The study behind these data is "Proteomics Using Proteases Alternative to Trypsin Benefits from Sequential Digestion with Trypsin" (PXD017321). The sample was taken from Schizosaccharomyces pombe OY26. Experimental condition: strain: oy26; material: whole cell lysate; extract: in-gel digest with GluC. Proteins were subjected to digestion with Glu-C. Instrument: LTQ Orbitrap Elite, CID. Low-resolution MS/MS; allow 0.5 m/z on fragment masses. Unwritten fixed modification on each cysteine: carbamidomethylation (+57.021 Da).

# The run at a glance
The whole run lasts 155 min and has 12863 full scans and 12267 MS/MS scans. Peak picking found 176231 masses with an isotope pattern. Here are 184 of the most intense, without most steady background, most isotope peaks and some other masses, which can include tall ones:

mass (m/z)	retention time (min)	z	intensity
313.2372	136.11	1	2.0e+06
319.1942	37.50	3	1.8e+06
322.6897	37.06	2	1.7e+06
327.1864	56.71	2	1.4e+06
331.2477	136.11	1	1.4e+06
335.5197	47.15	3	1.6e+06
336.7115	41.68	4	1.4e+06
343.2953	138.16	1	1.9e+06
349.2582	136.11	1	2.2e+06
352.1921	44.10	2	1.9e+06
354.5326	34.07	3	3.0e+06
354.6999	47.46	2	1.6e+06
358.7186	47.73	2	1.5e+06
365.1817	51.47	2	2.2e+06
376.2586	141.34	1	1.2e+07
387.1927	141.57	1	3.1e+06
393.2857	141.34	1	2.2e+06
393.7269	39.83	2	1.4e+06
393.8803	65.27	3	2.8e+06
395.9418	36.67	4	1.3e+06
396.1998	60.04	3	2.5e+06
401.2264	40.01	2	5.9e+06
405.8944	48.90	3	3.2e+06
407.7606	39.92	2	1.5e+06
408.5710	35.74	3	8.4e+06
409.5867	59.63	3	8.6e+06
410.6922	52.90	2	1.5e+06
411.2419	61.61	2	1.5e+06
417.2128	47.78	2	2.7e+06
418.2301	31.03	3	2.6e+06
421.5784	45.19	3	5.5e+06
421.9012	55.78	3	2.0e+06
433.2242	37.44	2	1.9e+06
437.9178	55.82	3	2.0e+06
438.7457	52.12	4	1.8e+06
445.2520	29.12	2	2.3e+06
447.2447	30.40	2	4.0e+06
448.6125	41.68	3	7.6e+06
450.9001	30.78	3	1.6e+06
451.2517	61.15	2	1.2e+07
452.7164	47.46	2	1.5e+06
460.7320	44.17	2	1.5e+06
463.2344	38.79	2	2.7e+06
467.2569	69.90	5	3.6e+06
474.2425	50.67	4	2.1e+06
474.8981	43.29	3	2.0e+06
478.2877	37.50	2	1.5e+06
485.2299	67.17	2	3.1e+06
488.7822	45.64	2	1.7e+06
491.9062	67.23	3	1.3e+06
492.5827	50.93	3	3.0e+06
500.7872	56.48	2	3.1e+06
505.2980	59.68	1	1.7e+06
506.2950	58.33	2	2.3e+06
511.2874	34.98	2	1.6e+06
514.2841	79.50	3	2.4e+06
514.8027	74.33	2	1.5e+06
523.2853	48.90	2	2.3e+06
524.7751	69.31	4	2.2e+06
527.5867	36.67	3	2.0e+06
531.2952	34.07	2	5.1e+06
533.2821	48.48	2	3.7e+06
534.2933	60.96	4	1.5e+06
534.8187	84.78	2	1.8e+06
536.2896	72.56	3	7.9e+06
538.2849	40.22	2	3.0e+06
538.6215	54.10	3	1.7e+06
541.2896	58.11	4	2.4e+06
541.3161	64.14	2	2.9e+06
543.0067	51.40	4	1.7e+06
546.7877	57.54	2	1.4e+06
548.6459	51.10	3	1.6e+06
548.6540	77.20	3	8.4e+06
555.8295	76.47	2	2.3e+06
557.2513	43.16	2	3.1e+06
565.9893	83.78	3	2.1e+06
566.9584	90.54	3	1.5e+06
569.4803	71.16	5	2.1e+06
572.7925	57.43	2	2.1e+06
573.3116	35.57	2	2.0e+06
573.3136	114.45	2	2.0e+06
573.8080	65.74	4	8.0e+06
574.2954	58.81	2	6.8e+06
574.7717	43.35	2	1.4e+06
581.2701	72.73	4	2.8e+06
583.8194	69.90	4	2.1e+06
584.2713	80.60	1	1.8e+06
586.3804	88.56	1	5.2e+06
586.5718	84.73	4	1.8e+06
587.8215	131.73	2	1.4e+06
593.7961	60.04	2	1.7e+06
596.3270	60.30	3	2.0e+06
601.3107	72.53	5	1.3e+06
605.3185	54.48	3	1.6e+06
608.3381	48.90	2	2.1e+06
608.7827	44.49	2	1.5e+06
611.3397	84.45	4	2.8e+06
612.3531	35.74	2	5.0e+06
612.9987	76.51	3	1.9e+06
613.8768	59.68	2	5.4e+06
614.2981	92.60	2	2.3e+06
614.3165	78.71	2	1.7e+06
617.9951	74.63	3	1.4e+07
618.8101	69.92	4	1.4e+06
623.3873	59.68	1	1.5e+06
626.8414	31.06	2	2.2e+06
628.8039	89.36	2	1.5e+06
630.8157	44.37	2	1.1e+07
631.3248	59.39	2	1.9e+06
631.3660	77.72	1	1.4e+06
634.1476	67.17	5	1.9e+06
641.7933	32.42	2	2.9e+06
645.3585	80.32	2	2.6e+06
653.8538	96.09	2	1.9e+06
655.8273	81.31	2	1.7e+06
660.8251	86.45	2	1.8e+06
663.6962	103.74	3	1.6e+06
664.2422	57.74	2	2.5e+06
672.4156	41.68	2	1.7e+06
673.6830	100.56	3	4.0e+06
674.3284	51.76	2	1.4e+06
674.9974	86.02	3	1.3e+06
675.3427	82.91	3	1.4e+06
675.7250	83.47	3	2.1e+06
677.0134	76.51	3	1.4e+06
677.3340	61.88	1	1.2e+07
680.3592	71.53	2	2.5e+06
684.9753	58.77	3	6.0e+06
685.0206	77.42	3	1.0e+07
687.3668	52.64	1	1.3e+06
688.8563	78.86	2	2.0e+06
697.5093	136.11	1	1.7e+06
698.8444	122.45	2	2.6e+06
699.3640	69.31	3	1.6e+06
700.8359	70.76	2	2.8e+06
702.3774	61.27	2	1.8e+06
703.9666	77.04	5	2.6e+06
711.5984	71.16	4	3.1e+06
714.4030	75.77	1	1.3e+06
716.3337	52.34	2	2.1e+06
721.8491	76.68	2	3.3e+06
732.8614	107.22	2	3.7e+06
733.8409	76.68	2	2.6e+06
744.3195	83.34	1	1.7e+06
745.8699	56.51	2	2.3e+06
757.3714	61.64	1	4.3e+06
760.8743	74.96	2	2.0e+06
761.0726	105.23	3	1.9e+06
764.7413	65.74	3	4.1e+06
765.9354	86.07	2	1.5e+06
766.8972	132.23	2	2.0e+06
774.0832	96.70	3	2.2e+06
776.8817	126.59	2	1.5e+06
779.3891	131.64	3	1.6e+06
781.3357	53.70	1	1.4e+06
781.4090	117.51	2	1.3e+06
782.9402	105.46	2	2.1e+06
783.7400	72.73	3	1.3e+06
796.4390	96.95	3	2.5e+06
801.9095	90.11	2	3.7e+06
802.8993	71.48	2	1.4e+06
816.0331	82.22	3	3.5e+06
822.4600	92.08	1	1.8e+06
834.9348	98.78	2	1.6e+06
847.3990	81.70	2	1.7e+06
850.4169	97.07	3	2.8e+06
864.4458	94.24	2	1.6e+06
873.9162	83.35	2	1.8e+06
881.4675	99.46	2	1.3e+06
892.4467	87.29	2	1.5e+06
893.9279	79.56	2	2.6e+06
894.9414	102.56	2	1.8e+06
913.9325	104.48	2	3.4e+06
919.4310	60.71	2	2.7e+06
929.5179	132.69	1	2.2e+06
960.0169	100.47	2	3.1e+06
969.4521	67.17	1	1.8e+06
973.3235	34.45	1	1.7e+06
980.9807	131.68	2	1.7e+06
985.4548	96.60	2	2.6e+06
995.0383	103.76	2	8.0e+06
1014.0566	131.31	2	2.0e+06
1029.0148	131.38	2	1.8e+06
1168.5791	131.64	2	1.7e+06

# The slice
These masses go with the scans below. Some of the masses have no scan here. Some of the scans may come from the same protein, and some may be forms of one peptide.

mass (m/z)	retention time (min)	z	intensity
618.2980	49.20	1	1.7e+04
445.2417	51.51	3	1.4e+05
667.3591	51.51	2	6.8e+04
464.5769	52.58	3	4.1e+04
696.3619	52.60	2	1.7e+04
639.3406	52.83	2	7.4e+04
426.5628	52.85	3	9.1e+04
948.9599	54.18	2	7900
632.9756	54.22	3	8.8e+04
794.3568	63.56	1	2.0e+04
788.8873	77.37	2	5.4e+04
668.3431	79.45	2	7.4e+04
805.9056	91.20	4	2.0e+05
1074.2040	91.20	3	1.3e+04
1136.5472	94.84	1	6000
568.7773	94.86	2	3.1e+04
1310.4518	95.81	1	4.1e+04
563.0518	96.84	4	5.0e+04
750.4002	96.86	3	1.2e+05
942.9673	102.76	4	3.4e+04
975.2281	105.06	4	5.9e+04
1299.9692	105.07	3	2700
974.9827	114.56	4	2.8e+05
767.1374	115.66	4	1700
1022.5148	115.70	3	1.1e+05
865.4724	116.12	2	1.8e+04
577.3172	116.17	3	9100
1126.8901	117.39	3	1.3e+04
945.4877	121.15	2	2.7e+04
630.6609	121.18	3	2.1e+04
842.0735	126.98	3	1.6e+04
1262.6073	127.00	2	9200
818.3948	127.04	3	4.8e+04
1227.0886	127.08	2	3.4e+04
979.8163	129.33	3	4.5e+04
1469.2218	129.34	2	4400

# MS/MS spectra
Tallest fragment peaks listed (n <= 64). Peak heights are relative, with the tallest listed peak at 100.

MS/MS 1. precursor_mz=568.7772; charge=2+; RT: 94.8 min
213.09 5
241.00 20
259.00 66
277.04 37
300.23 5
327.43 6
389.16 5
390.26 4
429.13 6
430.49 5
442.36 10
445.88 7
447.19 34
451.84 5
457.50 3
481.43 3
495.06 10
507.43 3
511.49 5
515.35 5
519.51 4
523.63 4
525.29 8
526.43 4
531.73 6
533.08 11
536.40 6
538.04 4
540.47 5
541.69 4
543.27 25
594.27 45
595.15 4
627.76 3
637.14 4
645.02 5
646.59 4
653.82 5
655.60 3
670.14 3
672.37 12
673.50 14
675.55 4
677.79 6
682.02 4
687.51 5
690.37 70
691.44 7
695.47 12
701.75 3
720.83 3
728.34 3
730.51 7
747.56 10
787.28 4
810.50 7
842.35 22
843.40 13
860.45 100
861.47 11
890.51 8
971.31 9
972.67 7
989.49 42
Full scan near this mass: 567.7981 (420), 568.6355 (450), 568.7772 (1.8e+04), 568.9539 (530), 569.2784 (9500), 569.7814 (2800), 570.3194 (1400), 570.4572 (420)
Ions assigned:
* 860.45 = b(8)
* 690.37 = b(6)
* 594.27 = y(5)
* 989.49 = b(9)
* 277.04 = y(2)
* 447.19 = y(4)
* 543.27 = b(5)
* 842.35 = b(8)-H2O
* 695.47 = y(6)
* 672.37 = b(6)-H2O
* 861.47 = b(8) isotope
* 442.36 = b(4)
* 747.56 = b(7)
* 525.29 = b(5)-H2O
* 691.44 = b(6) isotope
* 810.50 = y(7)
* 429.13 = y(4)-H2O
* 213.09 = b(2)
* 595.15 = y(5) isotope
Top hit: VINDTFGIEE
Confidence: 99%
Alternative assignments: none in contention

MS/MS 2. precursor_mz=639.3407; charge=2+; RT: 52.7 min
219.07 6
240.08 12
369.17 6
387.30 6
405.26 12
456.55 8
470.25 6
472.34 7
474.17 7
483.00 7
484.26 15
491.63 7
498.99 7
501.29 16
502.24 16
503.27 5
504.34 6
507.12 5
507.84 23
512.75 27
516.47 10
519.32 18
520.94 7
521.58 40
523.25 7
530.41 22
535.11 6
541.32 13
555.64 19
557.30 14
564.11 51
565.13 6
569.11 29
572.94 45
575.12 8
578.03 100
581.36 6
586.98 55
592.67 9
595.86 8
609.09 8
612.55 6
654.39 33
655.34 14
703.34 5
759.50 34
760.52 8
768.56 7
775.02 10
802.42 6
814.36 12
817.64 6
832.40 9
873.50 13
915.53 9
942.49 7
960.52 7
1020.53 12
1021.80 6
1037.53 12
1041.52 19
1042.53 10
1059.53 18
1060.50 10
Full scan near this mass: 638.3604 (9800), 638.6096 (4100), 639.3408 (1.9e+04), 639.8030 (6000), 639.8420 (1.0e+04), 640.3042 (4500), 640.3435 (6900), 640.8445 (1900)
Ions assigned:
* 586.98 = b(10)^2
* 759.50 = y(7)
* 530.41 = b(9)^2
* 1041.52 = b(9)-H2O
* 519.32 = b(4)
* 1059.53 = b(9)
* 501.29 = b(4)-H2O
* 873.50 = y(8)
* 814.36 = b(7)-H2O
* 1020.53 = y(9)
* 405.26 = b(3)
* 240.08 = b(2)-H2O
* 1060.50 = b(9) isotope
* 832.40 = b(7)
* 575.12 = y(10)^2
* 760.52 = y(7) isotope
* 960.52 = b(8)
* 942.49 = b(8)-H2O
* 219.07 = y(2)
* 387.30 = b(3)-H2O
* 703.34 = b(6)
Top hit: EKFNPSEKVIS
Confidence: 99%
Alternative assignments: none in contention

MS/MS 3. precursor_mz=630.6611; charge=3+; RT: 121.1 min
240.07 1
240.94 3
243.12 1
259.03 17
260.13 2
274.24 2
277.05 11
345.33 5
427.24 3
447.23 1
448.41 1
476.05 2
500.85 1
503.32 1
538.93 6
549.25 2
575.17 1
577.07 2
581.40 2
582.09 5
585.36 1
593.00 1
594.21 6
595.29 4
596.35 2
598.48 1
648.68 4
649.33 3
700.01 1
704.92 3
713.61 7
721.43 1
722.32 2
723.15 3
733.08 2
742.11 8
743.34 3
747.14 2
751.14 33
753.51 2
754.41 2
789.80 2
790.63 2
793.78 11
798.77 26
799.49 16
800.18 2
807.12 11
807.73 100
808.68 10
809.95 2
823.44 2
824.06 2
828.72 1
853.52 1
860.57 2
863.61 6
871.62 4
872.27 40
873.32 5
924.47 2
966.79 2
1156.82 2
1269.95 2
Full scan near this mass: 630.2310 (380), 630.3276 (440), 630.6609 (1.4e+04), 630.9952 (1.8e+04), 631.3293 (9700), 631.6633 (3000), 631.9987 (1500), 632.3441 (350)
Ions assigned:
* 807.73 = b(15)^2
* 872.27 = b(16)^2
* 751.14 = b(14)^2
* 798.77 = b(15)-H2O^2 or b(15)-NH3^2
* 259.03 = y(2)-H2O
* 277.05 = y(2)
* 742.11 = b(14)-H2O^2
* 594.21 = y(5)
* 345.33 = b(3)
* 648.68 = b(12)^2
* 427.24 = b(8)^2
Top hit: CLAPLAKVINDTFGIEE
Confidence: 99%
Alternative assignments: none in contention

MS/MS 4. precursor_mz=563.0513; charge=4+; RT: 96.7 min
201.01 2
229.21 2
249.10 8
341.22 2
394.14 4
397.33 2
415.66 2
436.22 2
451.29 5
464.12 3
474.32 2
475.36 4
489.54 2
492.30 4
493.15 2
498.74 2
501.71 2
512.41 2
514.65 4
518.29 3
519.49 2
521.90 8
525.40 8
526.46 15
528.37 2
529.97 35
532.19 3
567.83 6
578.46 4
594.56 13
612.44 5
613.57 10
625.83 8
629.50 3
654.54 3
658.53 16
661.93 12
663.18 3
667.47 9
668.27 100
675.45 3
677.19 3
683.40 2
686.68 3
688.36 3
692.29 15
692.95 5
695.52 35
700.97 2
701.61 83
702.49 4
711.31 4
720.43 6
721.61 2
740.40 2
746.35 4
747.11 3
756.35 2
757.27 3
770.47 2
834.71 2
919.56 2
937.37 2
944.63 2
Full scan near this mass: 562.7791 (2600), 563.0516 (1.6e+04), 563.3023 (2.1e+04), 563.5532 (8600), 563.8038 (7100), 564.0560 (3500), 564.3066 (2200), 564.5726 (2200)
Ions assigned:
* 701.61 = b(21)^3
* 692.29 = b(14)^2
* 594.56 = b(18)^3 or b(6)-H2O
* 661.93 = b(20)-H2O^3
* 613.57 = b(19)^3
* 249.10 = y(2)
* 612.44 = b(6)
* 394.14 = y(3)-H2O
* 740.40 = b(7)
* 834.71 = b(17)^2
* 919.56 = b(19)^2
* 229.21 = b(2)
Top hit: DIKAAIKAASEGPMKGVLGYTE
Confidence: 99%
Alternative assignments: none in contention

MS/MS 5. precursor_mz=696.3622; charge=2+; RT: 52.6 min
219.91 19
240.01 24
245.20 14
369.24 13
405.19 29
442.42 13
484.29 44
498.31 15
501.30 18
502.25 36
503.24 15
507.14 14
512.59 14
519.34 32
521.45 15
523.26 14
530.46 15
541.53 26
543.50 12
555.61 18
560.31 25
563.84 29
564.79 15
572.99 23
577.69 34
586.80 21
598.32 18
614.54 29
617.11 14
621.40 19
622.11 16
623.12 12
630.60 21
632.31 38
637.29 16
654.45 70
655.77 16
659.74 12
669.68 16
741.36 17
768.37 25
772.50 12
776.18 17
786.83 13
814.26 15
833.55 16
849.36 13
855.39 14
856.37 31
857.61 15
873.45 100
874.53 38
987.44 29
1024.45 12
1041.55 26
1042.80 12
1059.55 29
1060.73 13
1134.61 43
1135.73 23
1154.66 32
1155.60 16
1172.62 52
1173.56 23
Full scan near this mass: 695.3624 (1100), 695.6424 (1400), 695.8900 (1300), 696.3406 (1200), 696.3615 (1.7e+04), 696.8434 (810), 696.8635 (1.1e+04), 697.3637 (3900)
Against scan 2, this peptide measures about 114.04 Da heavier. Shared peaks include that scan's b(3), b(4) and b(9). Shifted by that mass, divided by the ion's charge: that scan's y(7) to 873.45 (y(8) here), y(8) to 987.44 (y(9) here), y(9) to 1134.61 (y(10) here), y(10)^2 to 632.31 (y(11)^2 here).
Ions assigned:
* 873.45 = y(8)
* 1172.62 = b(10)
* 1134.61 = y(10)
* 632.31 = y(11)^2
* 874.53 = y(8) isotope
* 502.25 = b(4)-NH3
* 1154.66 = b(10)-H2O
* 519.34 = b(4)
* 405.19 = b(3)
* 1059.55 = b(9)
* 987.44 = y(9)
* 1041.55 = b(9)-H2O
* 560.31 = y(5)
* 1173.56 = b(10) isotope
* 1135.73 = y(10) isotope
* 501.30 = b(4)-H2O
* 598.32 = b(5)-H2O
* 814.26 = b(7)-H2O
* 503.24 = b(4)-NH3 isotope
* 855.39 = y(8)-H2O
* 1060.73 = b(9) isotope
Top hit: EKFNPSEKVISN
Confidence: 99%
Alternative assignments: none in contention

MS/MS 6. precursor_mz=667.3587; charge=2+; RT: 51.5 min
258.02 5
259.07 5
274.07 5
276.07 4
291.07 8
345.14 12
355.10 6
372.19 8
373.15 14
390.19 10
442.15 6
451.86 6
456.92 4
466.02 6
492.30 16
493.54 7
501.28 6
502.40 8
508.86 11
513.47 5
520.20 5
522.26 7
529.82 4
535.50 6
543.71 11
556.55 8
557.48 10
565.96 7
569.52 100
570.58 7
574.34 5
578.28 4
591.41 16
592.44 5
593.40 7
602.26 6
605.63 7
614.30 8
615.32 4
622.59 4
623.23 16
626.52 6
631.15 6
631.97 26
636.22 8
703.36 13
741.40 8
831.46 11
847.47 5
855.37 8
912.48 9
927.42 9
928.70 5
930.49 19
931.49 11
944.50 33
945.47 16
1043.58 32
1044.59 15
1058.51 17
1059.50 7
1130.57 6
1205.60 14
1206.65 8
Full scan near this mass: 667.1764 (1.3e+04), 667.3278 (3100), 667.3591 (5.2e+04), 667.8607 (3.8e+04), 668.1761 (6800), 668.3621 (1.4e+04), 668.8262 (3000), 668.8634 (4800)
Ions assigned:
* 944.50 = y(9)
* 1043.58 = b(9)
* 930.49 = b(8)
* 1058.51 = y(10)
* 945.47 = y(9) isotope
* 1044.59 = b(9) isotope
* 1205.60 = y(11)
* 373.15 = b(3)-NH3
* 703.36 = b(6)
* 831.46 = b(7)
* 931.49 = b(8) isotope
* 390.19 = b(3)
* 927.42 = y(9)-NH3
* 912.48 = b(8)-H2O
* 1206.65 = y(11) isotope
* 291.07 = y(3)
* 372.19 = b(3)-H2O
* 614.30 = y(6)-NH3
* 1059.50 = y(10) isotope
* 1130.57 = b(10)
* 259.07 = b(2)-NH3
* 274.07 = y(3)-NH3
* 574.34 = b(5)
* 847.47 = y(8)
* 276.07 = b(2)
* 615.32 = y(6)-NH3 isotope
* 529.82 = y(10)^2
Top hit: KFNPSEKVISNA
Confidence: 99%
Alternative assignments: none in contention

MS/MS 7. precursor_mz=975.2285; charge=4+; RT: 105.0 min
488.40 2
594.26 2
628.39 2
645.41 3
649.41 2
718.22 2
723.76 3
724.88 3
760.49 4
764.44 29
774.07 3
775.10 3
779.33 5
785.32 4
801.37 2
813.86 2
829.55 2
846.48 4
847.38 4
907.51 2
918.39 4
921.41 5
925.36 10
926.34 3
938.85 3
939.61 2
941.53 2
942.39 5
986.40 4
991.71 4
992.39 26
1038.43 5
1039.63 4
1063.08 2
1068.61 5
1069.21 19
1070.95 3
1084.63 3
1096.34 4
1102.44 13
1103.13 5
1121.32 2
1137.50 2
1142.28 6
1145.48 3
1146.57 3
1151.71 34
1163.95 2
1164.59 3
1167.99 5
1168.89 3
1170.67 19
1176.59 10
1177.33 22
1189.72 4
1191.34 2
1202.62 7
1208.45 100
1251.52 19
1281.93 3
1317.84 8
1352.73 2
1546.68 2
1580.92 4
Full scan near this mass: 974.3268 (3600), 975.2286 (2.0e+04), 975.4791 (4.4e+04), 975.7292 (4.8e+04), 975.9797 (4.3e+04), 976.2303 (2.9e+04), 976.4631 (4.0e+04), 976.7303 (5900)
Ions assigned:
* 1151.71 = b(31)^3
* 1170.67 = b(32)^3
* 1102.44 = b(30)^3
* 1176.59 = b(21)^2
* 925.36 = y(8)
* 942.39 = b(8)-H2O
* 1038.43 = y(9)
* 926.34 = y(8) isotope
* 1084.63 = b(19)^2
* 1546.68 = y(14)
* 594.26 = y(5)
* 1137.50 = y(10)
Top hit: EKFNPSEKVISNASCTTNCLAPLAKVIN(+0.98)DTFGIEE
Confidence: 85%
Alternative assignments: none in contention

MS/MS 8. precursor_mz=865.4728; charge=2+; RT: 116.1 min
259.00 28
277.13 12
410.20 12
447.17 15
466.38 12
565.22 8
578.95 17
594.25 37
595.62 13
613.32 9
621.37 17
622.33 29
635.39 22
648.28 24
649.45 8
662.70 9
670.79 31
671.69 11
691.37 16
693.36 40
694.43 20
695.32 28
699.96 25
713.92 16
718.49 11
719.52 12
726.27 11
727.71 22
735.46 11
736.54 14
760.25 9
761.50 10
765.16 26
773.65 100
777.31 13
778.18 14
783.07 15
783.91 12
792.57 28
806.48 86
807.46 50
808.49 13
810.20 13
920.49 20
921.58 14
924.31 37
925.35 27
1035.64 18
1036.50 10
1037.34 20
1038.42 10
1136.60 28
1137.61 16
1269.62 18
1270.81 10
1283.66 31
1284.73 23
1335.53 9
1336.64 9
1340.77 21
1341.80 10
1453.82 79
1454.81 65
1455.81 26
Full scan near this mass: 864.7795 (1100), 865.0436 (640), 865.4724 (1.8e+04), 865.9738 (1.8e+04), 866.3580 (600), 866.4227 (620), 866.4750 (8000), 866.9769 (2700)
Compared with scan 3, this peptide measures about 160.03 Da lighter. Recurring here: that scan's y(2) and y(5). Shifted by that mass, divided by the ion's charge: that scan's b(14)^2 to 670.79 (b(13)^2 here).
Ions assigned:
* 773.65 = y(14)^2
* 806.48 = b(8)
* 1453.82 = b(14)
* 1454.81 = b(14) isotope
* 807.46 = b(8) isotope
* 693.36 = b(7)
* 924.31 = y(8)
* 594.25 = y(5)
* 670.79 = b(13)^2
* 1283.66 = b(12)
* 1136.60 = b(11)
* 695.32 = y(6)
* 259.00 = y(2)-H2O
* 925.35 = y(8) isotope
* 1284.73 = b(12) isotope
* 1340.77 = b(13)
* 1037.34 = y(9)
* 920.49 = b(9)
* 694.43 = b(7) isotope
* 1035.64 = b(10)
* 1137.61 = b(11) isotope
* 447.17 = y(4)
* 921.58 = b(9) isotope
* 810.20 = y(7)
* 277.13 = y(2)
* 466.38 = b(5)
* 1341.80 = b(13) isotope
* 1038.42 = y(9) isotope
* 1036.50 = b(10) isotope
* 1336.64 = y(12) isotope
* 1335.53 = y(12)
Top hit: LAPLAKVINDTFGIEE
Confidence: 99%
Alternative assignments: none in contention

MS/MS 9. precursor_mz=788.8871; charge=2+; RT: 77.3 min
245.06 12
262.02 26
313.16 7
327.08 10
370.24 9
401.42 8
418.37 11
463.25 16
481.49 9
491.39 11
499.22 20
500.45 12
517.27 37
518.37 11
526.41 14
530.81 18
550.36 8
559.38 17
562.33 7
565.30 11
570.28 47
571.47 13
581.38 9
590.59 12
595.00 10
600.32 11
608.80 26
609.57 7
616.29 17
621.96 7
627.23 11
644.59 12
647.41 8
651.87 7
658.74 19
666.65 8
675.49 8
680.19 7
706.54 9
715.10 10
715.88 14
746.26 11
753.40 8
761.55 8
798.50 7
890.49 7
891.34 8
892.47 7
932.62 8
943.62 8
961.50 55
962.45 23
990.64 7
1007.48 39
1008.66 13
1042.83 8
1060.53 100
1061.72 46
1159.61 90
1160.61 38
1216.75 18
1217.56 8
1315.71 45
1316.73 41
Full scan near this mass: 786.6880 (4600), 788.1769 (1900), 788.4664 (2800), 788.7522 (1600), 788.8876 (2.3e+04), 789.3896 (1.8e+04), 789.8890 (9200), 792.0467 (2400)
Ions assigned:
* 1060.53 = b(10)
* 1159.61 = b(11)
* 961.50 = b(9)
* 570.28 = b(6)
* 1061.72 = b(10) isotope
* 1315.71 = b(13)
* 1316.73 = b(13) isotope
* 1007.48 = y(9)
* 1160.61 = b(11) isotope
* 517.27 = y(5)
* 262.02 = y(2)
* 608.80 = b(12)^2
* 962.45 = b(9) isotope
* 499.22 = b(5)
* 1216.75 = b(12)
* 616.29 = y(6)
* 1008.66 = y(9) isotope
* 571.47 = b(6) isotope
* 245.06 = y(2)-NH3
* 518.37 = y(5) isotope
* 1217.56 = b(12) isotope
* 753.40 = y(14)^2
* 798.50 = b(8)
Top hit: APSKDAPMYVVGVNE
Confidence: 99%
Alternative assignments: none in contention

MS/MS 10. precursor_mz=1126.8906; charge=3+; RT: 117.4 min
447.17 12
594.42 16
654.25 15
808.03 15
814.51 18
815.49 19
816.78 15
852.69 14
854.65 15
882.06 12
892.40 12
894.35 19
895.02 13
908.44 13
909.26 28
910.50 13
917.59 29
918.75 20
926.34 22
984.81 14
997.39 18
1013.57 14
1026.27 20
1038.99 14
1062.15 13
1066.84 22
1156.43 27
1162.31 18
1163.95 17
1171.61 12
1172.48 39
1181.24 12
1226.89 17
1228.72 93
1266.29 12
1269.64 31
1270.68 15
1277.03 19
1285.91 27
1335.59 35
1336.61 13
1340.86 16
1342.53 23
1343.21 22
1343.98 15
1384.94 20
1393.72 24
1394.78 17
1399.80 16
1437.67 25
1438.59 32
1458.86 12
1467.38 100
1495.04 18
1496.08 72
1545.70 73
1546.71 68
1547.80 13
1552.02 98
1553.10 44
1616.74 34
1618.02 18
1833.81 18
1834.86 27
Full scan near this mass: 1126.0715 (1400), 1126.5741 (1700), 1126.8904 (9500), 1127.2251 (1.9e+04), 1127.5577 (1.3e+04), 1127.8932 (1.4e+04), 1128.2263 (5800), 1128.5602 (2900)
Against scan 3, this peptide measures about 1488.69 Da heavier. Shared peaks include scan 3's y(5). Moved by the same mass, divided by the ion's charge: that scan's b(3) to 1833.81 (b(17) here), b(8)^2 to 1171.61 (b(22)^2 here), b(14)^2 to 1495.04 (b(28)^2 here), b(15)^2 to 1552.02 (b(29)^2 here).
Ions assigned:
* 1552.02 = b(29)^2
* 1545.70 = y(14)
* 1546.71 = y(14) isotope
* 1335.59 = y(12)
* 1616.74 = y(15)
* 917.59 = b(17)^2
* 1156.43 = b(11)-NH3
* 1342.53 = b(25)^2
* 926.34 = b(9)
* 1495.04 = b(28)^2
* 1833.81 = b(17)
* 997.39 = b(28)^3
* 1226.89 = y(22)^2
* 594.42 = y(5)
* 654.25 = b(6)
* 1013.57 = b(10) or b(19)-H2O^2
* 908.44 = b(9)-H2O or b(17)-H2O^2
* 1336.61 = y(12) isotope
* 1171.61 = b(22)^2
* 447.17 = y(4)
* 882.06 = b(16)^2
Top hit: PSEKVISNASCTTNCLAPLAKVINDTFGIEE
Confidence: 90%
Alternative assignments: none in contention

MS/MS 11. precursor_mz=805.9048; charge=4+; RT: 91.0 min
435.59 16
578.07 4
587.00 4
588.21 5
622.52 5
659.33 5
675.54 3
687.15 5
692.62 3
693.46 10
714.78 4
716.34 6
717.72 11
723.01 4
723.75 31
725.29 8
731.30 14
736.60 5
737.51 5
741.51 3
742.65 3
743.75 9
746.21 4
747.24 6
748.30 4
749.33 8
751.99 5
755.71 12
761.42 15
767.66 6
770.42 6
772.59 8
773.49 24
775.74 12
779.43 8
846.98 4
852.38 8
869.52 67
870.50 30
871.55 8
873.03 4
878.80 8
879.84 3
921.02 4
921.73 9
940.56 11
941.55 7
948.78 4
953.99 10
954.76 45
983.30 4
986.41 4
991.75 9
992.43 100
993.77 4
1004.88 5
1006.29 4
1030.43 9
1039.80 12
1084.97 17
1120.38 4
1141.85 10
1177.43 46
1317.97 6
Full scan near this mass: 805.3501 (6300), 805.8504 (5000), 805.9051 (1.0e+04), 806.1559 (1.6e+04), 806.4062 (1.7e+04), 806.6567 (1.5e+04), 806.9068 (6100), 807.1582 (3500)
Ions assigned:
* 869.52 = y(8)
* 723.75 = b(19)^3
* 870.50 = y(8) isotope
* 1084.97 = b(19)^2
* 435.59 = y(8)^2
* 761.42 = b(20)^3
* 940.56 = y(9)
* 878.80 = b(24)^3
* 772.59 = y(7)
* 941.55 = y(9) isotope
* 659.33 = y(6)
* 587.00 = b(10)^2
Top hit: EKFNPSEKVISNASCTTNCLAPLAKVIND
Confidence: 99%
Alternative assignments: none in contention

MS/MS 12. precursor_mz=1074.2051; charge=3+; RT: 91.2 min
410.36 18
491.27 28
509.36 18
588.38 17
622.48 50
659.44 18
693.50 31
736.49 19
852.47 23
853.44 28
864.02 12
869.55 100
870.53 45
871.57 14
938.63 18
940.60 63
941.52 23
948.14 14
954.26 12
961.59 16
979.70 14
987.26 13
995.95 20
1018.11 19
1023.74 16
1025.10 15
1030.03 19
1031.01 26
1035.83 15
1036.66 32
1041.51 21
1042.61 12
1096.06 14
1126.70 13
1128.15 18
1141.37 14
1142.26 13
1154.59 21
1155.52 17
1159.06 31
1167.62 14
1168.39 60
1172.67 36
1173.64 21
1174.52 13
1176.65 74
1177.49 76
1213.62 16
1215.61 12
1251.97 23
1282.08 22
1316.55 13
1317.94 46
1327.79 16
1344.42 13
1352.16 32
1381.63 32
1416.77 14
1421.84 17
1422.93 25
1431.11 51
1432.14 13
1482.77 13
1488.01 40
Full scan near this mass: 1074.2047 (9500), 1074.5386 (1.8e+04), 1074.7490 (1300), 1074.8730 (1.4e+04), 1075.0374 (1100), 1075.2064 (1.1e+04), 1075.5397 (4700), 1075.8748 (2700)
The same neutral mass as scan 11, in a different charge state and at about the same time. Recurring here: that scan's y(6), y(8) and y(9).
Ions assigned:
* 869.55 = y(8)
* 1176.65 = b(21)^2
* 940.60 = y(9)
* 1431.11 = b(26)^2
* 870.53 = y(8) isotope
* 1172.67 = b(10)
* 1381.63 = b(25)^2
* 1352.16 = y(25)^2
* 491.27 = a(4)
* 852.47 = y(8)-NH3
* 941.52 = y(9) isotope
* 1282.08 = b(23)^2
* 1173.64 = b(10) isotope
* 1041.51 = b(9)-H2O
* 1154.59 = b(10)-H2O
* 1030.03 = b(28)^3
* 659.44 = y(6)
* 938.63 = b(17)-H2O^2
* 588.38 = y(5)
* 1421.84 = b(26)-H2O^2
* 1155.52 = b(10)-H2O isotope
* 1213.62 = y(11)
* 1327.79 = y(12)
* 1025.10 = y(19)^2
* 1416.77 = a(13)
* 1141.37 = b(20)^2
* 1167.62 = b(21)-H2O^2
* 1042.61 = b(9)-H2O isotope
Top hit: EKFNPSEKVISNASCTTNCLAPLAKVIND
Confidence: 90%
Alternative assignments: none in contention

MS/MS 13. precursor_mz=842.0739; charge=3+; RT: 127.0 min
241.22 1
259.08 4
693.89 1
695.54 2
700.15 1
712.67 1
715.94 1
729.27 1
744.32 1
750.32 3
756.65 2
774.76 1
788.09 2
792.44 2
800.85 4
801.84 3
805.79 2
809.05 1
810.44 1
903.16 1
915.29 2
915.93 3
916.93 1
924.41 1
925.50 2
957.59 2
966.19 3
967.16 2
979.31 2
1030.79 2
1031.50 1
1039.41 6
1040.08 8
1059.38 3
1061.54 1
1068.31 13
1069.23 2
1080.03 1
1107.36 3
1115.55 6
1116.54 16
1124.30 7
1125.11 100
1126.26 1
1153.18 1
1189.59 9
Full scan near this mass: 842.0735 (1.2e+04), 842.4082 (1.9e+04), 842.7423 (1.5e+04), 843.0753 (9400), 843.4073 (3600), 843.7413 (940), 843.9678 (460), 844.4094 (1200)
Compared with scan 3, this peptide measures about 634.24 Da heavier. Moved by the same mass, divided by the ion's charge: scan 3's b(3) to 979.31 (b(9) here), b(12)^2 to 966.19 (b(18)^2 here), b(14)^2 to 1068.31 (b(20)^2 here).
Ions assigned:
* 1116.54 = b(21)-NH3^2
* 1068.31 = b(20)^2
* 1189.59 = b(11)
* 1039.41 = b(19)^2
* 1115.55 = b(21)-H2O^2
* 259.08 = y(2)-H2O
* 966.19 = b(18)^2
* 915.93 = b(17)^2
* 979.31 = b(9)
Top hit: ASCTTNCLAPLAKVINDTFGIEE
Confidence: 99%
Alternative assignments: none in contention

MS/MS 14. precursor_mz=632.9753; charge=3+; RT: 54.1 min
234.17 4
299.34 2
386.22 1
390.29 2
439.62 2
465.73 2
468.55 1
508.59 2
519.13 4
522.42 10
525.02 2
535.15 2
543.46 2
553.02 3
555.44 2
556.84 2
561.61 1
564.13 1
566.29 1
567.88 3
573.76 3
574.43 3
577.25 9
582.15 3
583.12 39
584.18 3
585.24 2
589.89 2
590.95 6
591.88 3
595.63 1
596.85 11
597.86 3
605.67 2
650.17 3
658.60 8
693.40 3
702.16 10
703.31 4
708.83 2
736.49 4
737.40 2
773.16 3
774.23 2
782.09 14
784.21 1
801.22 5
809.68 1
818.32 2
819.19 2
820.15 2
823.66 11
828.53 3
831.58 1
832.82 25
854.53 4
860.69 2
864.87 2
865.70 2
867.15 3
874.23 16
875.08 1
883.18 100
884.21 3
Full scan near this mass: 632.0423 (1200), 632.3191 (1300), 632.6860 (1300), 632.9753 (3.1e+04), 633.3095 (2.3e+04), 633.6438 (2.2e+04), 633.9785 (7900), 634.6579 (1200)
Relative to scan 6, the neutral mass is about 563.20 Da heavier. Shared peaks include scan 6's b(3) and b(5). Shifted by that mass: that scan's y(3) to 854.53 (y(8) here).
Ions assigned:
* 883.18 = b(16)^2
* 583.12 = b(16)-H2O^3
* 832.82 = b(15)^2
* 874.23 = b(16)-H2O^2
* 782.09 = b(14)^2
* 823.66 = b(15)-H2O^2
* 702.16 = b(13)^2
* 522.42 = b(9)^2
* 658.60 = b(12)^2
* 854.53 = y(8)
* 234.17 = y(2)
* 582.15 = y(5)
* 574.43 = b(5)
* 390.29 = b(3)
Top hit: KFNPSEKVISNASCTTN
Confidence: 99%
Alternative assignments: none in contention

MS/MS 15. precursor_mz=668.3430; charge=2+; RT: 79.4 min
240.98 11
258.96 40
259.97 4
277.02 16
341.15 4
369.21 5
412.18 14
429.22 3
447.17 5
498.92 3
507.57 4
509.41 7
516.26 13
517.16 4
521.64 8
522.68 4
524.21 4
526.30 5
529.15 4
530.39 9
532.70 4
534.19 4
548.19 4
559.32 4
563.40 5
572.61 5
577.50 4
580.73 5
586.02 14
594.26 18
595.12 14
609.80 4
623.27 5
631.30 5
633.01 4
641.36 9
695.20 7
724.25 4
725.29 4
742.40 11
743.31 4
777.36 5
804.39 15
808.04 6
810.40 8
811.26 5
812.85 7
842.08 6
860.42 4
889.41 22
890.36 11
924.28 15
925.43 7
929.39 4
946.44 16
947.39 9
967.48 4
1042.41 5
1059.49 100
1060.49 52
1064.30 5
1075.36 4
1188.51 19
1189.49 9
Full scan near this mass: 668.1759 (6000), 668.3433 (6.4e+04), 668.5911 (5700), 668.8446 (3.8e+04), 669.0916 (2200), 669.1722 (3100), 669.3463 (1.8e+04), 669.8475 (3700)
Relative to scan 1, this peptide measures about 199.13 Da heavier. Recurring here: that scan's y(2), y(4), y(5), y(6) and y(7). Shifted by that mass: that scan's b(2) to 412.18 (b(4) here), b(4) to 641.36 (b(6) here), b(5) to 742.40 (b(7) here), b(6) to 889.41 (b(8) here), b(7) to 946.44 (b(9) here).
Ions assigned:
* 1059.49 = b(10)
* 1060.49 = b(10) isotope
* 258.96 = y(2)-H2O
* 889.41 = b(8)
* 1188.51 = b(11)
* 594.26 = y(5)
* 946.44 = b(9)
* 277.02 = y(2)
* 924.28 = y(8)
* 412.18 = b(4)
* 890.36 = b(8) isotope
* 742.40 = b(7)
* 947.39 = b(9) isotope
* 530.39 = b(10)^2
* 1189.49 = b(11) isotope
* 641.36 = b(6)
* 810.40 = y(7)
* 695.20 = y(6)
* 925.43 = y(8) isotope
* 447.17 = y(4)
* 811.26 = y(7) isotope
* 526.30 = b(5)
* 1042.41 = b(10)-NH3
* 623.27 = b(6)-H2O
* 743.31 = b(7) isotope
* 725.29 = b(7)-NH3
* 724.25 = b(7)-H2O
* 929.39 = b(9)-NH3
* 429.22 = y(4)-H2O
Top hit: AKVINDTFGIEE
Confidence: 99%
Alternative assignments: none in contention

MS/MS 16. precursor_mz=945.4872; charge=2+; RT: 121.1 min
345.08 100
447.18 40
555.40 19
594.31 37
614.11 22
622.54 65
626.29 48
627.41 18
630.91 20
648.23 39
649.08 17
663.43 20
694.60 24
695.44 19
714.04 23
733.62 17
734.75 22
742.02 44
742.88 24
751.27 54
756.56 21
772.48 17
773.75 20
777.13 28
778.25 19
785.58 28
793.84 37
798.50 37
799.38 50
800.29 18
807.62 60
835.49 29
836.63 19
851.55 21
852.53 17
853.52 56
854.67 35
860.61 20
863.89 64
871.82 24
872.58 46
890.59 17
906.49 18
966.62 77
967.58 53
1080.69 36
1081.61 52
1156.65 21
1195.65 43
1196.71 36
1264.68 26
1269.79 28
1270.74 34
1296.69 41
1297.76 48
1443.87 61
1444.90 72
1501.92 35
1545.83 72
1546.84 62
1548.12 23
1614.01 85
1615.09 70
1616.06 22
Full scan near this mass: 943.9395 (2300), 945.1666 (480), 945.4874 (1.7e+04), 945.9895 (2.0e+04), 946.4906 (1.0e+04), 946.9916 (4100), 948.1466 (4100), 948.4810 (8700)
The same neutral mass as scan 3, at another charge and at about the same time. The peaks in common include scan 3's b(3), b(15)^2 and y(5).
Ions assigned:
* 345.08 = b(3)
* 1614.01 = b(15)
* 966.62 = b(9)
* 1545.83 = y(14)
* 1615.09 = b(15) isotope
* 1546.84 = y(14) isotope
* 1443.87 = b(13)
* 807.62 = b(15)^2
* 853.52 = b(8)
* 967.58 = b(9) isotope
* 626.29 = b(6)
* 1195.65 = b(11)
* 1296.69 = b(12)
* 447.18 = y(4)
* 594.31 = y(5)
* 1080.69 = b(10)
* 1196.71 = b(11) isotope
* 854.67 = b(8) isotope
* 835.49 = b(8)-H2O
* 1264.68 = y(11)
* 773.75 = y(14)^2
* 555.40 = b(5)
* 836.63 = b(8)-H2O isotope
* 627.41 = b(6) isotope
* 906.49 = y(8)-H2O
Top hit: CLAPLAKVINDTFGIEE
Confidence: 99%
Alternative assignments: none in contention

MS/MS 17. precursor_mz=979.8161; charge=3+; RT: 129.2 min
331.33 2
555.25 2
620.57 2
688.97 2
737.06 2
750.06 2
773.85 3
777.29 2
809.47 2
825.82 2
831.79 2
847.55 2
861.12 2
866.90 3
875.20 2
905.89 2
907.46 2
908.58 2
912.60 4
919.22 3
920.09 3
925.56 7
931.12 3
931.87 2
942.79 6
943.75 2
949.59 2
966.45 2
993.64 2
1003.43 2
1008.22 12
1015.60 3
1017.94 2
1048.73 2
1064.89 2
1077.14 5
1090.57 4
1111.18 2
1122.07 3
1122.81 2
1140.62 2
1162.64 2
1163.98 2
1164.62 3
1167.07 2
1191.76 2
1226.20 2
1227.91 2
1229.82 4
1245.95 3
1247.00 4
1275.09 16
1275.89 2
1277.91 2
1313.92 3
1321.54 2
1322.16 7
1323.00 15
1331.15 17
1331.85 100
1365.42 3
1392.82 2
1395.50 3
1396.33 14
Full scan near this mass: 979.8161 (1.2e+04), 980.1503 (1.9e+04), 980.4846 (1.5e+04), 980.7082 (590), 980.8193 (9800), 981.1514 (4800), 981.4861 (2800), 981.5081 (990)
Ions assigned:
* 1331.15 = b(25)^2
* 1275.09 = b(24)^2
* 1323.00 = b(25)-NH3^2
* 1322.16 = b(25)-H2O^2
* 1122.07 = b(21)^2
* 1064.89 = b(20)^2
* 1321.54 = b(12)
Top hit: VISNASCTTNCLAPLAKVINDTFGIEE
Confidence: 90%
Alternative assignments: none in contention

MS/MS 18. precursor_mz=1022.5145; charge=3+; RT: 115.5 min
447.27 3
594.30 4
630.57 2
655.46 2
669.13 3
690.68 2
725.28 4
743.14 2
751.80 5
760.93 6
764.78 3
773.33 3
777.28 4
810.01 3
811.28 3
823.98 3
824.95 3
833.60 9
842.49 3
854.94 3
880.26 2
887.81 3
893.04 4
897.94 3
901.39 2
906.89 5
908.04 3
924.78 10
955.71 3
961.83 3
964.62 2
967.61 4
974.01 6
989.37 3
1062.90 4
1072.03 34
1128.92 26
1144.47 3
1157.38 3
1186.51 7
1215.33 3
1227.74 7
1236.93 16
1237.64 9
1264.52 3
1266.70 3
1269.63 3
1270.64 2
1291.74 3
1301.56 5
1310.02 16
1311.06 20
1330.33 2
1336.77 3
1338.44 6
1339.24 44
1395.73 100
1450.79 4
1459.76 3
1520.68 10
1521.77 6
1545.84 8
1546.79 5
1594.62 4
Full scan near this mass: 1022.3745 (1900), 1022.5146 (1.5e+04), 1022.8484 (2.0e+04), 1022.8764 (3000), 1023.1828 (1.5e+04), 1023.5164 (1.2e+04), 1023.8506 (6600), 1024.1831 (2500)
Relative to scan 10, the neutral mass is about 313.13 Da lighter. The peaks in common include that scan's y(4), y(5) and y(14). Shifted by that mass, divided by the ion's charge: scan 10's b(17) to 1520.68 (b(14) here), b(17)^2 to 760.93 (b(14)^2 here).
Ions assigned:
* 1072.03 = b(20)^2
* 1128.92 = b(21)^2
* 1311.06 = y(24)-H2O^2 or y(24)-NH3^2
* 1310.02 = b(24)^2
* 1236.93 = b(23)^2
* 1520.68 = b(14)
* 1545.84 = y(14)
* 1521.77 = b(14) isotope
* 760.93 = b(14)^2
* 1546.79 = y(14) isotope
* 594.30 = y(5)
* 1336.77 = b(12)
* 1459.76 = b(27)^2
* 447.27 = y(4)
* 1264.52 = y(11)
* 842.49 = b(8)-H2O
Top hit: KVISNASCTTNCLAPLAKVINDTFGIEE
Confidence: 90%
Alternative assignments: none in contention

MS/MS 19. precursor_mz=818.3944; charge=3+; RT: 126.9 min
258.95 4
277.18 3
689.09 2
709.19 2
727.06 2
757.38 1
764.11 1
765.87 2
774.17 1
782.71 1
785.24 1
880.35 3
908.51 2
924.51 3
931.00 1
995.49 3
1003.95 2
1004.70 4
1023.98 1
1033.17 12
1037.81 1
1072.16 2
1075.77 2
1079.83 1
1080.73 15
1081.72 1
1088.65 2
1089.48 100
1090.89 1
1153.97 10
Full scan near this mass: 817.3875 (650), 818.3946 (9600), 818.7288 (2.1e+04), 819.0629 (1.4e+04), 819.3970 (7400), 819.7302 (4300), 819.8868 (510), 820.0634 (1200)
Compared with scan 3, the neutral mass is about 563.20 Da heavier. Recurring here: scan 3's y(2). Shifted by that mass, divided by the ion's charge: scan 3's b(3) to 908.51 (b(8) here), b(8)^2 to 709.19 (b(13)^2 here), b(15)^2 to 1089.48 (b(20)^2 here), b(16)^2 to 1153.97 (b(21)^2 here).
Ions assigned:
* 1089.48 = b(20)^2
* 1153.97 = b(21)^2
* 277.18 = y(2)
* 924.51 = y(8)
* 765.87 = b(14)^2
* 1003.95 = b(18)^2
* 709.19 = b(13)^2
* 908.51 = b(8)
Top hit: SCTTNCLAPLAKVINDTFGIEE
Confidence: 90%
Alternative assignments: none in contention

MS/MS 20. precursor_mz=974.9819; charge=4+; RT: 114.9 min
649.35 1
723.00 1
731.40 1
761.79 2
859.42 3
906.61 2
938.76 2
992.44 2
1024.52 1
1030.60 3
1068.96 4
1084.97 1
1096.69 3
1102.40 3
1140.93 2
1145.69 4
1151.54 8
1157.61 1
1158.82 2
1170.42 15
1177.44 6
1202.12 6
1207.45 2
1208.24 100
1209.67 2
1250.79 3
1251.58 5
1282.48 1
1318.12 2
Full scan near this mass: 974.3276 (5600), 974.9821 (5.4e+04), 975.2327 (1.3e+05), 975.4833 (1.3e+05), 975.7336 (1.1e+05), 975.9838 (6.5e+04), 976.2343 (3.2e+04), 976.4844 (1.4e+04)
Ions assigned: no assignments
Top hit: EKFNPSEKVISNASCTTNCLAPLAKVINDTFGIEE
Confidence: 60%
Alternative assignments: none in contention

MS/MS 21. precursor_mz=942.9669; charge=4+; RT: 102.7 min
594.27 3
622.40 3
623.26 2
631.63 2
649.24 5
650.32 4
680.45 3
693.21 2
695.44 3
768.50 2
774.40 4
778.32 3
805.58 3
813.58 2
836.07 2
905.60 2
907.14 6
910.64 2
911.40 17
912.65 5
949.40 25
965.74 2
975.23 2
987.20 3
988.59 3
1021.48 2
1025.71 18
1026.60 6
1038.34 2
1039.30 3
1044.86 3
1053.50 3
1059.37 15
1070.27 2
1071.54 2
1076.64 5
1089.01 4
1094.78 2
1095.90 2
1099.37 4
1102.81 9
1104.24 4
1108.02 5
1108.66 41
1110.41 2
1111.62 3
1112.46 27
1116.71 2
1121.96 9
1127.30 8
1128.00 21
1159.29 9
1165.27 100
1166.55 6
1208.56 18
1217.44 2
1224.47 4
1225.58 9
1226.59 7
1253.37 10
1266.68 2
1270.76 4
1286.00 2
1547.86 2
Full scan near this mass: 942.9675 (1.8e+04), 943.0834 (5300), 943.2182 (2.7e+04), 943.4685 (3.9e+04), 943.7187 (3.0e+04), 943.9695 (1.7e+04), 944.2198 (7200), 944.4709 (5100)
Ions assigned:
* 1165.27 = b(32)^3 or y(32)^3
* 1108.66 = b(30)^3
* 1112.46 = b(20)^2 or b(10)-H2O
* 1025.71 = b(28)^3 or b(9)-H2O
* 911.40 = b(25)^3
* 1059.37 = b(29)^3
* 1127.30 = y(31)^3 or b(31)^3
* 1076.64 = b(19)^2
* 1104.24 = y(20)^2
* 695.44 = y(6)
* 594.27 = y(5)
* 1038.34 = y(9)
* 1021.48 = y(9)-NH3
Top hit: KFNPSEKVISNASCTTNCLAPLAKVIN(+0.98)DTFGIEE
Confidence: 40%
Alternative assignments: KFNPSEKVISNASCTTN(+0.98)CLAPLAKVINDTFGIEE (20%); KFNPSEKVISN(+0.98)ASCTTNCLAPLAKVINDTFGIEE (10%); KFN(+0.98)PSEKVISNASCTTNCLAPLAKVINDTFGIEE (10%)

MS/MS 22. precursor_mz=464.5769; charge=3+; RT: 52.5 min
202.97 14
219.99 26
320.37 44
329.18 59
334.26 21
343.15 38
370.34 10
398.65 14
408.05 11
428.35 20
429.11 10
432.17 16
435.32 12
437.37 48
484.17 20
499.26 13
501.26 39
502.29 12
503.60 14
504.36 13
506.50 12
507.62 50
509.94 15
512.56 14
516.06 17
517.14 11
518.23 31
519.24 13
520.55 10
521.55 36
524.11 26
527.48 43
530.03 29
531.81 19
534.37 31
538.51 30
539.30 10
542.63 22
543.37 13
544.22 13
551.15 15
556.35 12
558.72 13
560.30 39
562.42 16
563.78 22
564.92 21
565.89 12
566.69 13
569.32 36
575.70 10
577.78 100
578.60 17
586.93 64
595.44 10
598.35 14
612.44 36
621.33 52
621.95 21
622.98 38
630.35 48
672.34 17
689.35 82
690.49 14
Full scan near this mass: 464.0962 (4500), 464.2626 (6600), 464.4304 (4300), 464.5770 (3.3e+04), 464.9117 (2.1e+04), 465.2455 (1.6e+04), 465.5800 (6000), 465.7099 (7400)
Ions assigned:
* 689.35 = y(6)
* 586.93 = b(10)^2
* 630.35 = b(11)^2
* 437.37 = y(8)^2
* 560.30 = y(5)
* 219.99 = y(2)
* 432.17 = y(4)
* 690.49 = y(6) isotope
Top hit: EKFNPSEKVISN
Confidence: 99%
Alternative assignments: none in contention

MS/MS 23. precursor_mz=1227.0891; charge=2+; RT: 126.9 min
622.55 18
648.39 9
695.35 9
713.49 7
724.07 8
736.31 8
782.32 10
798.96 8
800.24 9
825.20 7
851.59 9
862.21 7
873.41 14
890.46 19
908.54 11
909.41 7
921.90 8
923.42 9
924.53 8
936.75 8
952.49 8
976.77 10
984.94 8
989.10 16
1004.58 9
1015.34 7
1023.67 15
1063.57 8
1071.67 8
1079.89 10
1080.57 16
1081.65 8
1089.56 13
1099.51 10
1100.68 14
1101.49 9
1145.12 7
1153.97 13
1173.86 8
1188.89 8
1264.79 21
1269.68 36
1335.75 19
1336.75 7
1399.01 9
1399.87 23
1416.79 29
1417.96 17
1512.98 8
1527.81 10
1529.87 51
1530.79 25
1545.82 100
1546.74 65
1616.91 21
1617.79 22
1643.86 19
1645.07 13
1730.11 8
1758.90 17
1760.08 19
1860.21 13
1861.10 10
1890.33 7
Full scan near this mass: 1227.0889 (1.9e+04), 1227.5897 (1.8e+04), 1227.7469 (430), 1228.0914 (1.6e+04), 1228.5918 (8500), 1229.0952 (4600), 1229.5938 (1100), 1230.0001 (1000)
Compared with scan 16, this peptide measures about 563.20 Da heavier. The peaks in common include scan 16's y(11) and y(14). Moved by the same mass: scan 16's b(3) to 908.54 (b(8) here), b(8) to 1416.79 (b(13) here), b(9) to 1529.87 (b(14) here), b(10) to 1643.86 (b(15) here), b(11) to 1758.90 (b(16) here).
Ions assigned:
* 1545.82 = y(14)
* 1546.74 = y(14) isotope
* 1529.87 = b(14)
* 1416.79 = b(13)
* 1530.79 = b(14) isotope
* 1617.79 = y(15) isotope
* 1264.79 = y(11)
* 1616.91 = y(15)
* 1335.75 = y(12)
* 1760.08 = b(16) isotope
* 1643.86 = b(15)
* 890.46 = b(8)-H2O
* 1417.96 = b(13) isotope
* 1758.90 = b(16)
* 1100.68 = b(10)-H2O
* 908.54 = b(8)
* 1527.81 = y(14)-H2O
* 695.35 = y(6)
* 1730.11 = y(16)
* 936.75 = y(17)-H2O^2
* 1336.75 = y(12) isotope
* 909.41 = b(8) isotope
Top hit: SCTTNCLAPLAKVINDTFGIEE
Confidence: 99%
Alternative assignments: none in contention

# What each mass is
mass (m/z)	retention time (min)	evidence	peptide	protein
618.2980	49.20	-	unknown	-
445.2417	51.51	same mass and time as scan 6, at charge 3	KFNPSEKVISNA	tdh1 (or a close relative)
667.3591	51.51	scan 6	KFNPSEKVISNA	tdh1 (or a close relative)
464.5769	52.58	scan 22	EKFNPSEKVISN	tdh1 (or a close relative)
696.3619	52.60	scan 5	EKFNPSEKVISN	tdh1 (or a close relative)
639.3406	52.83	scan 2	EKFNPSEKVIS	tdh1 (or a close relative)
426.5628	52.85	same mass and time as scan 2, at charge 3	EKFNPSEKVIS	tdh1 (or a close relative)
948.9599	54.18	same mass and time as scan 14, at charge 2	KFNPSEKVISNASCTTN	tdh1 (or a close relative)
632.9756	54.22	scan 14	KFNPSEKVISNASCTTN	tdh1 (or a close relative)
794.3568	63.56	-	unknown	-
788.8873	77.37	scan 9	APSKDAPMYVVGVNE	tdh1
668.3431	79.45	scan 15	AKVINDTFGIEE	tdh1 (or a close relative)
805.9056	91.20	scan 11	EKFNPSEKVISNASCTTNCLAPLAKVIND	tdh1 (or a close relative)
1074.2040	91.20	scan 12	EKFNPSEKVISNASCTTNCLAPLAKVIND	tdh1 (or a close relative)
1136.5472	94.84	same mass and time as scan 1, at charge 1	VINDTFGIEE	tdh1 (or a close relative)
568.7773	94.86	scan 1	VINDTFGIEE	tdh1 (or a close relative)
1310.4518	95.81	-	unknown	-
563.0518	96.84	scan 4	DIKAAIKAASEGPMKGVLGYTE	tdh1 (or a close relative)
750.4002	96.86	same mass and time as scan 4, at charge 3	DIKAAIKAASEGPMKGVLGYTE	tdh1 (or a close relative)
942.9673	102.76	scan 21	KFNPSEKVISNASCTTNCLAPLAKVIN(+0.98)DTFGIEE (only a guess)	tdh1 (or a close relative), if the peptide is right
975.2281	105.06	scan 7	EKFNPSEKVISNASCTTNCLAPLAKVIN(+0.98)DTFGIEE	tdh1 (or a close relative)
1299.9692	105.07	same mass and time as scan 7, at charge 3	EKFNPSEKVISNASCTTNCLAPLAKVIN(+0.98)DTFGIEE	tdh1 (or a close relative)
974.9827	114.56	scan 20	EKFNPSEKVISNASCTTNCLAPLAKVINDTFGIEE (uncertain)	tdh1 (or a close relative), if the peptide is right
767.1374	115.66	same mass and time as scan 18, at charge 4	KVISNASCTTNCLAPLAKVINDTFGIEE	tdh1 (or a close relative)
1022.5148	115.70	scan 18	KVISNASCTTNCLAPLAKVINDTFGIEE	tdh1 (or a close relative)
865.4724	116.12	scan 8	LAPLAKVINDTFGIEE	tdh1 (or a close relative)
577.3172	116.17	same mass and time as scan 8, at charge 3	LAPLAKVINDTFGIEE	tdh1 (or a close relative)
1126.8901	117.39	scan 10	PSEKVISNASCTTNCLAPLAKVINDTFGIEE	tdh1 (or a close relative)
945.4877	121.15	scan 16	CLAPLAKVINDTFGIEE	tdh1 (or a close relative)
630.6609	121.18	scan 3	CLAPLAKVINDTFGIEE	tdh1 (or a close relative)
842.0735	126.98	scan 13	ASCTTNCLAPLAKVINDTFGIEE	tdh1 (or a close relative)
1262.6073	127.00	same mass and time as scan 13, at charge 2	ASCTTNCLAPLAKVINDTFGIEE	tdh1 (or a close relative)
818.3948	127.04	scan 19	SCTTNCLAPLAKVINDTFGIEE	tdh1 (or a close relative)
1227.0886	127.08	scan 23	SCTTNCLAPLAKVINDTFGIEE	tdh1 (or a close relative)
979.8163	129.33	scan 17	VISNASCTTNCLAPLAKVINDTFGIEE	tdh1 (or a close relative)
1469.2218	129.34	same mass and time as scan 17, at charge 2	VISNASCTTNCLAPLAKVINDTFGIEE	tdh1 (or a close relative)

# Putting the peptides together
- Scans 1, 2, 3, 4, 5, 6, 7, 8, 9, 10, 11, 12, 13, 14, 15, 16, 17, 18, 19, 22 and 23: 17 peptides of Glyceraldehyde-3-phosphate dehydrogenase 1 (tdh1, P78958). These scans cover residues 123-172 and 257-278 of its 336 residues. 16 of the peptides could also come from a close relative. Scans 20 and 21 may belong here too.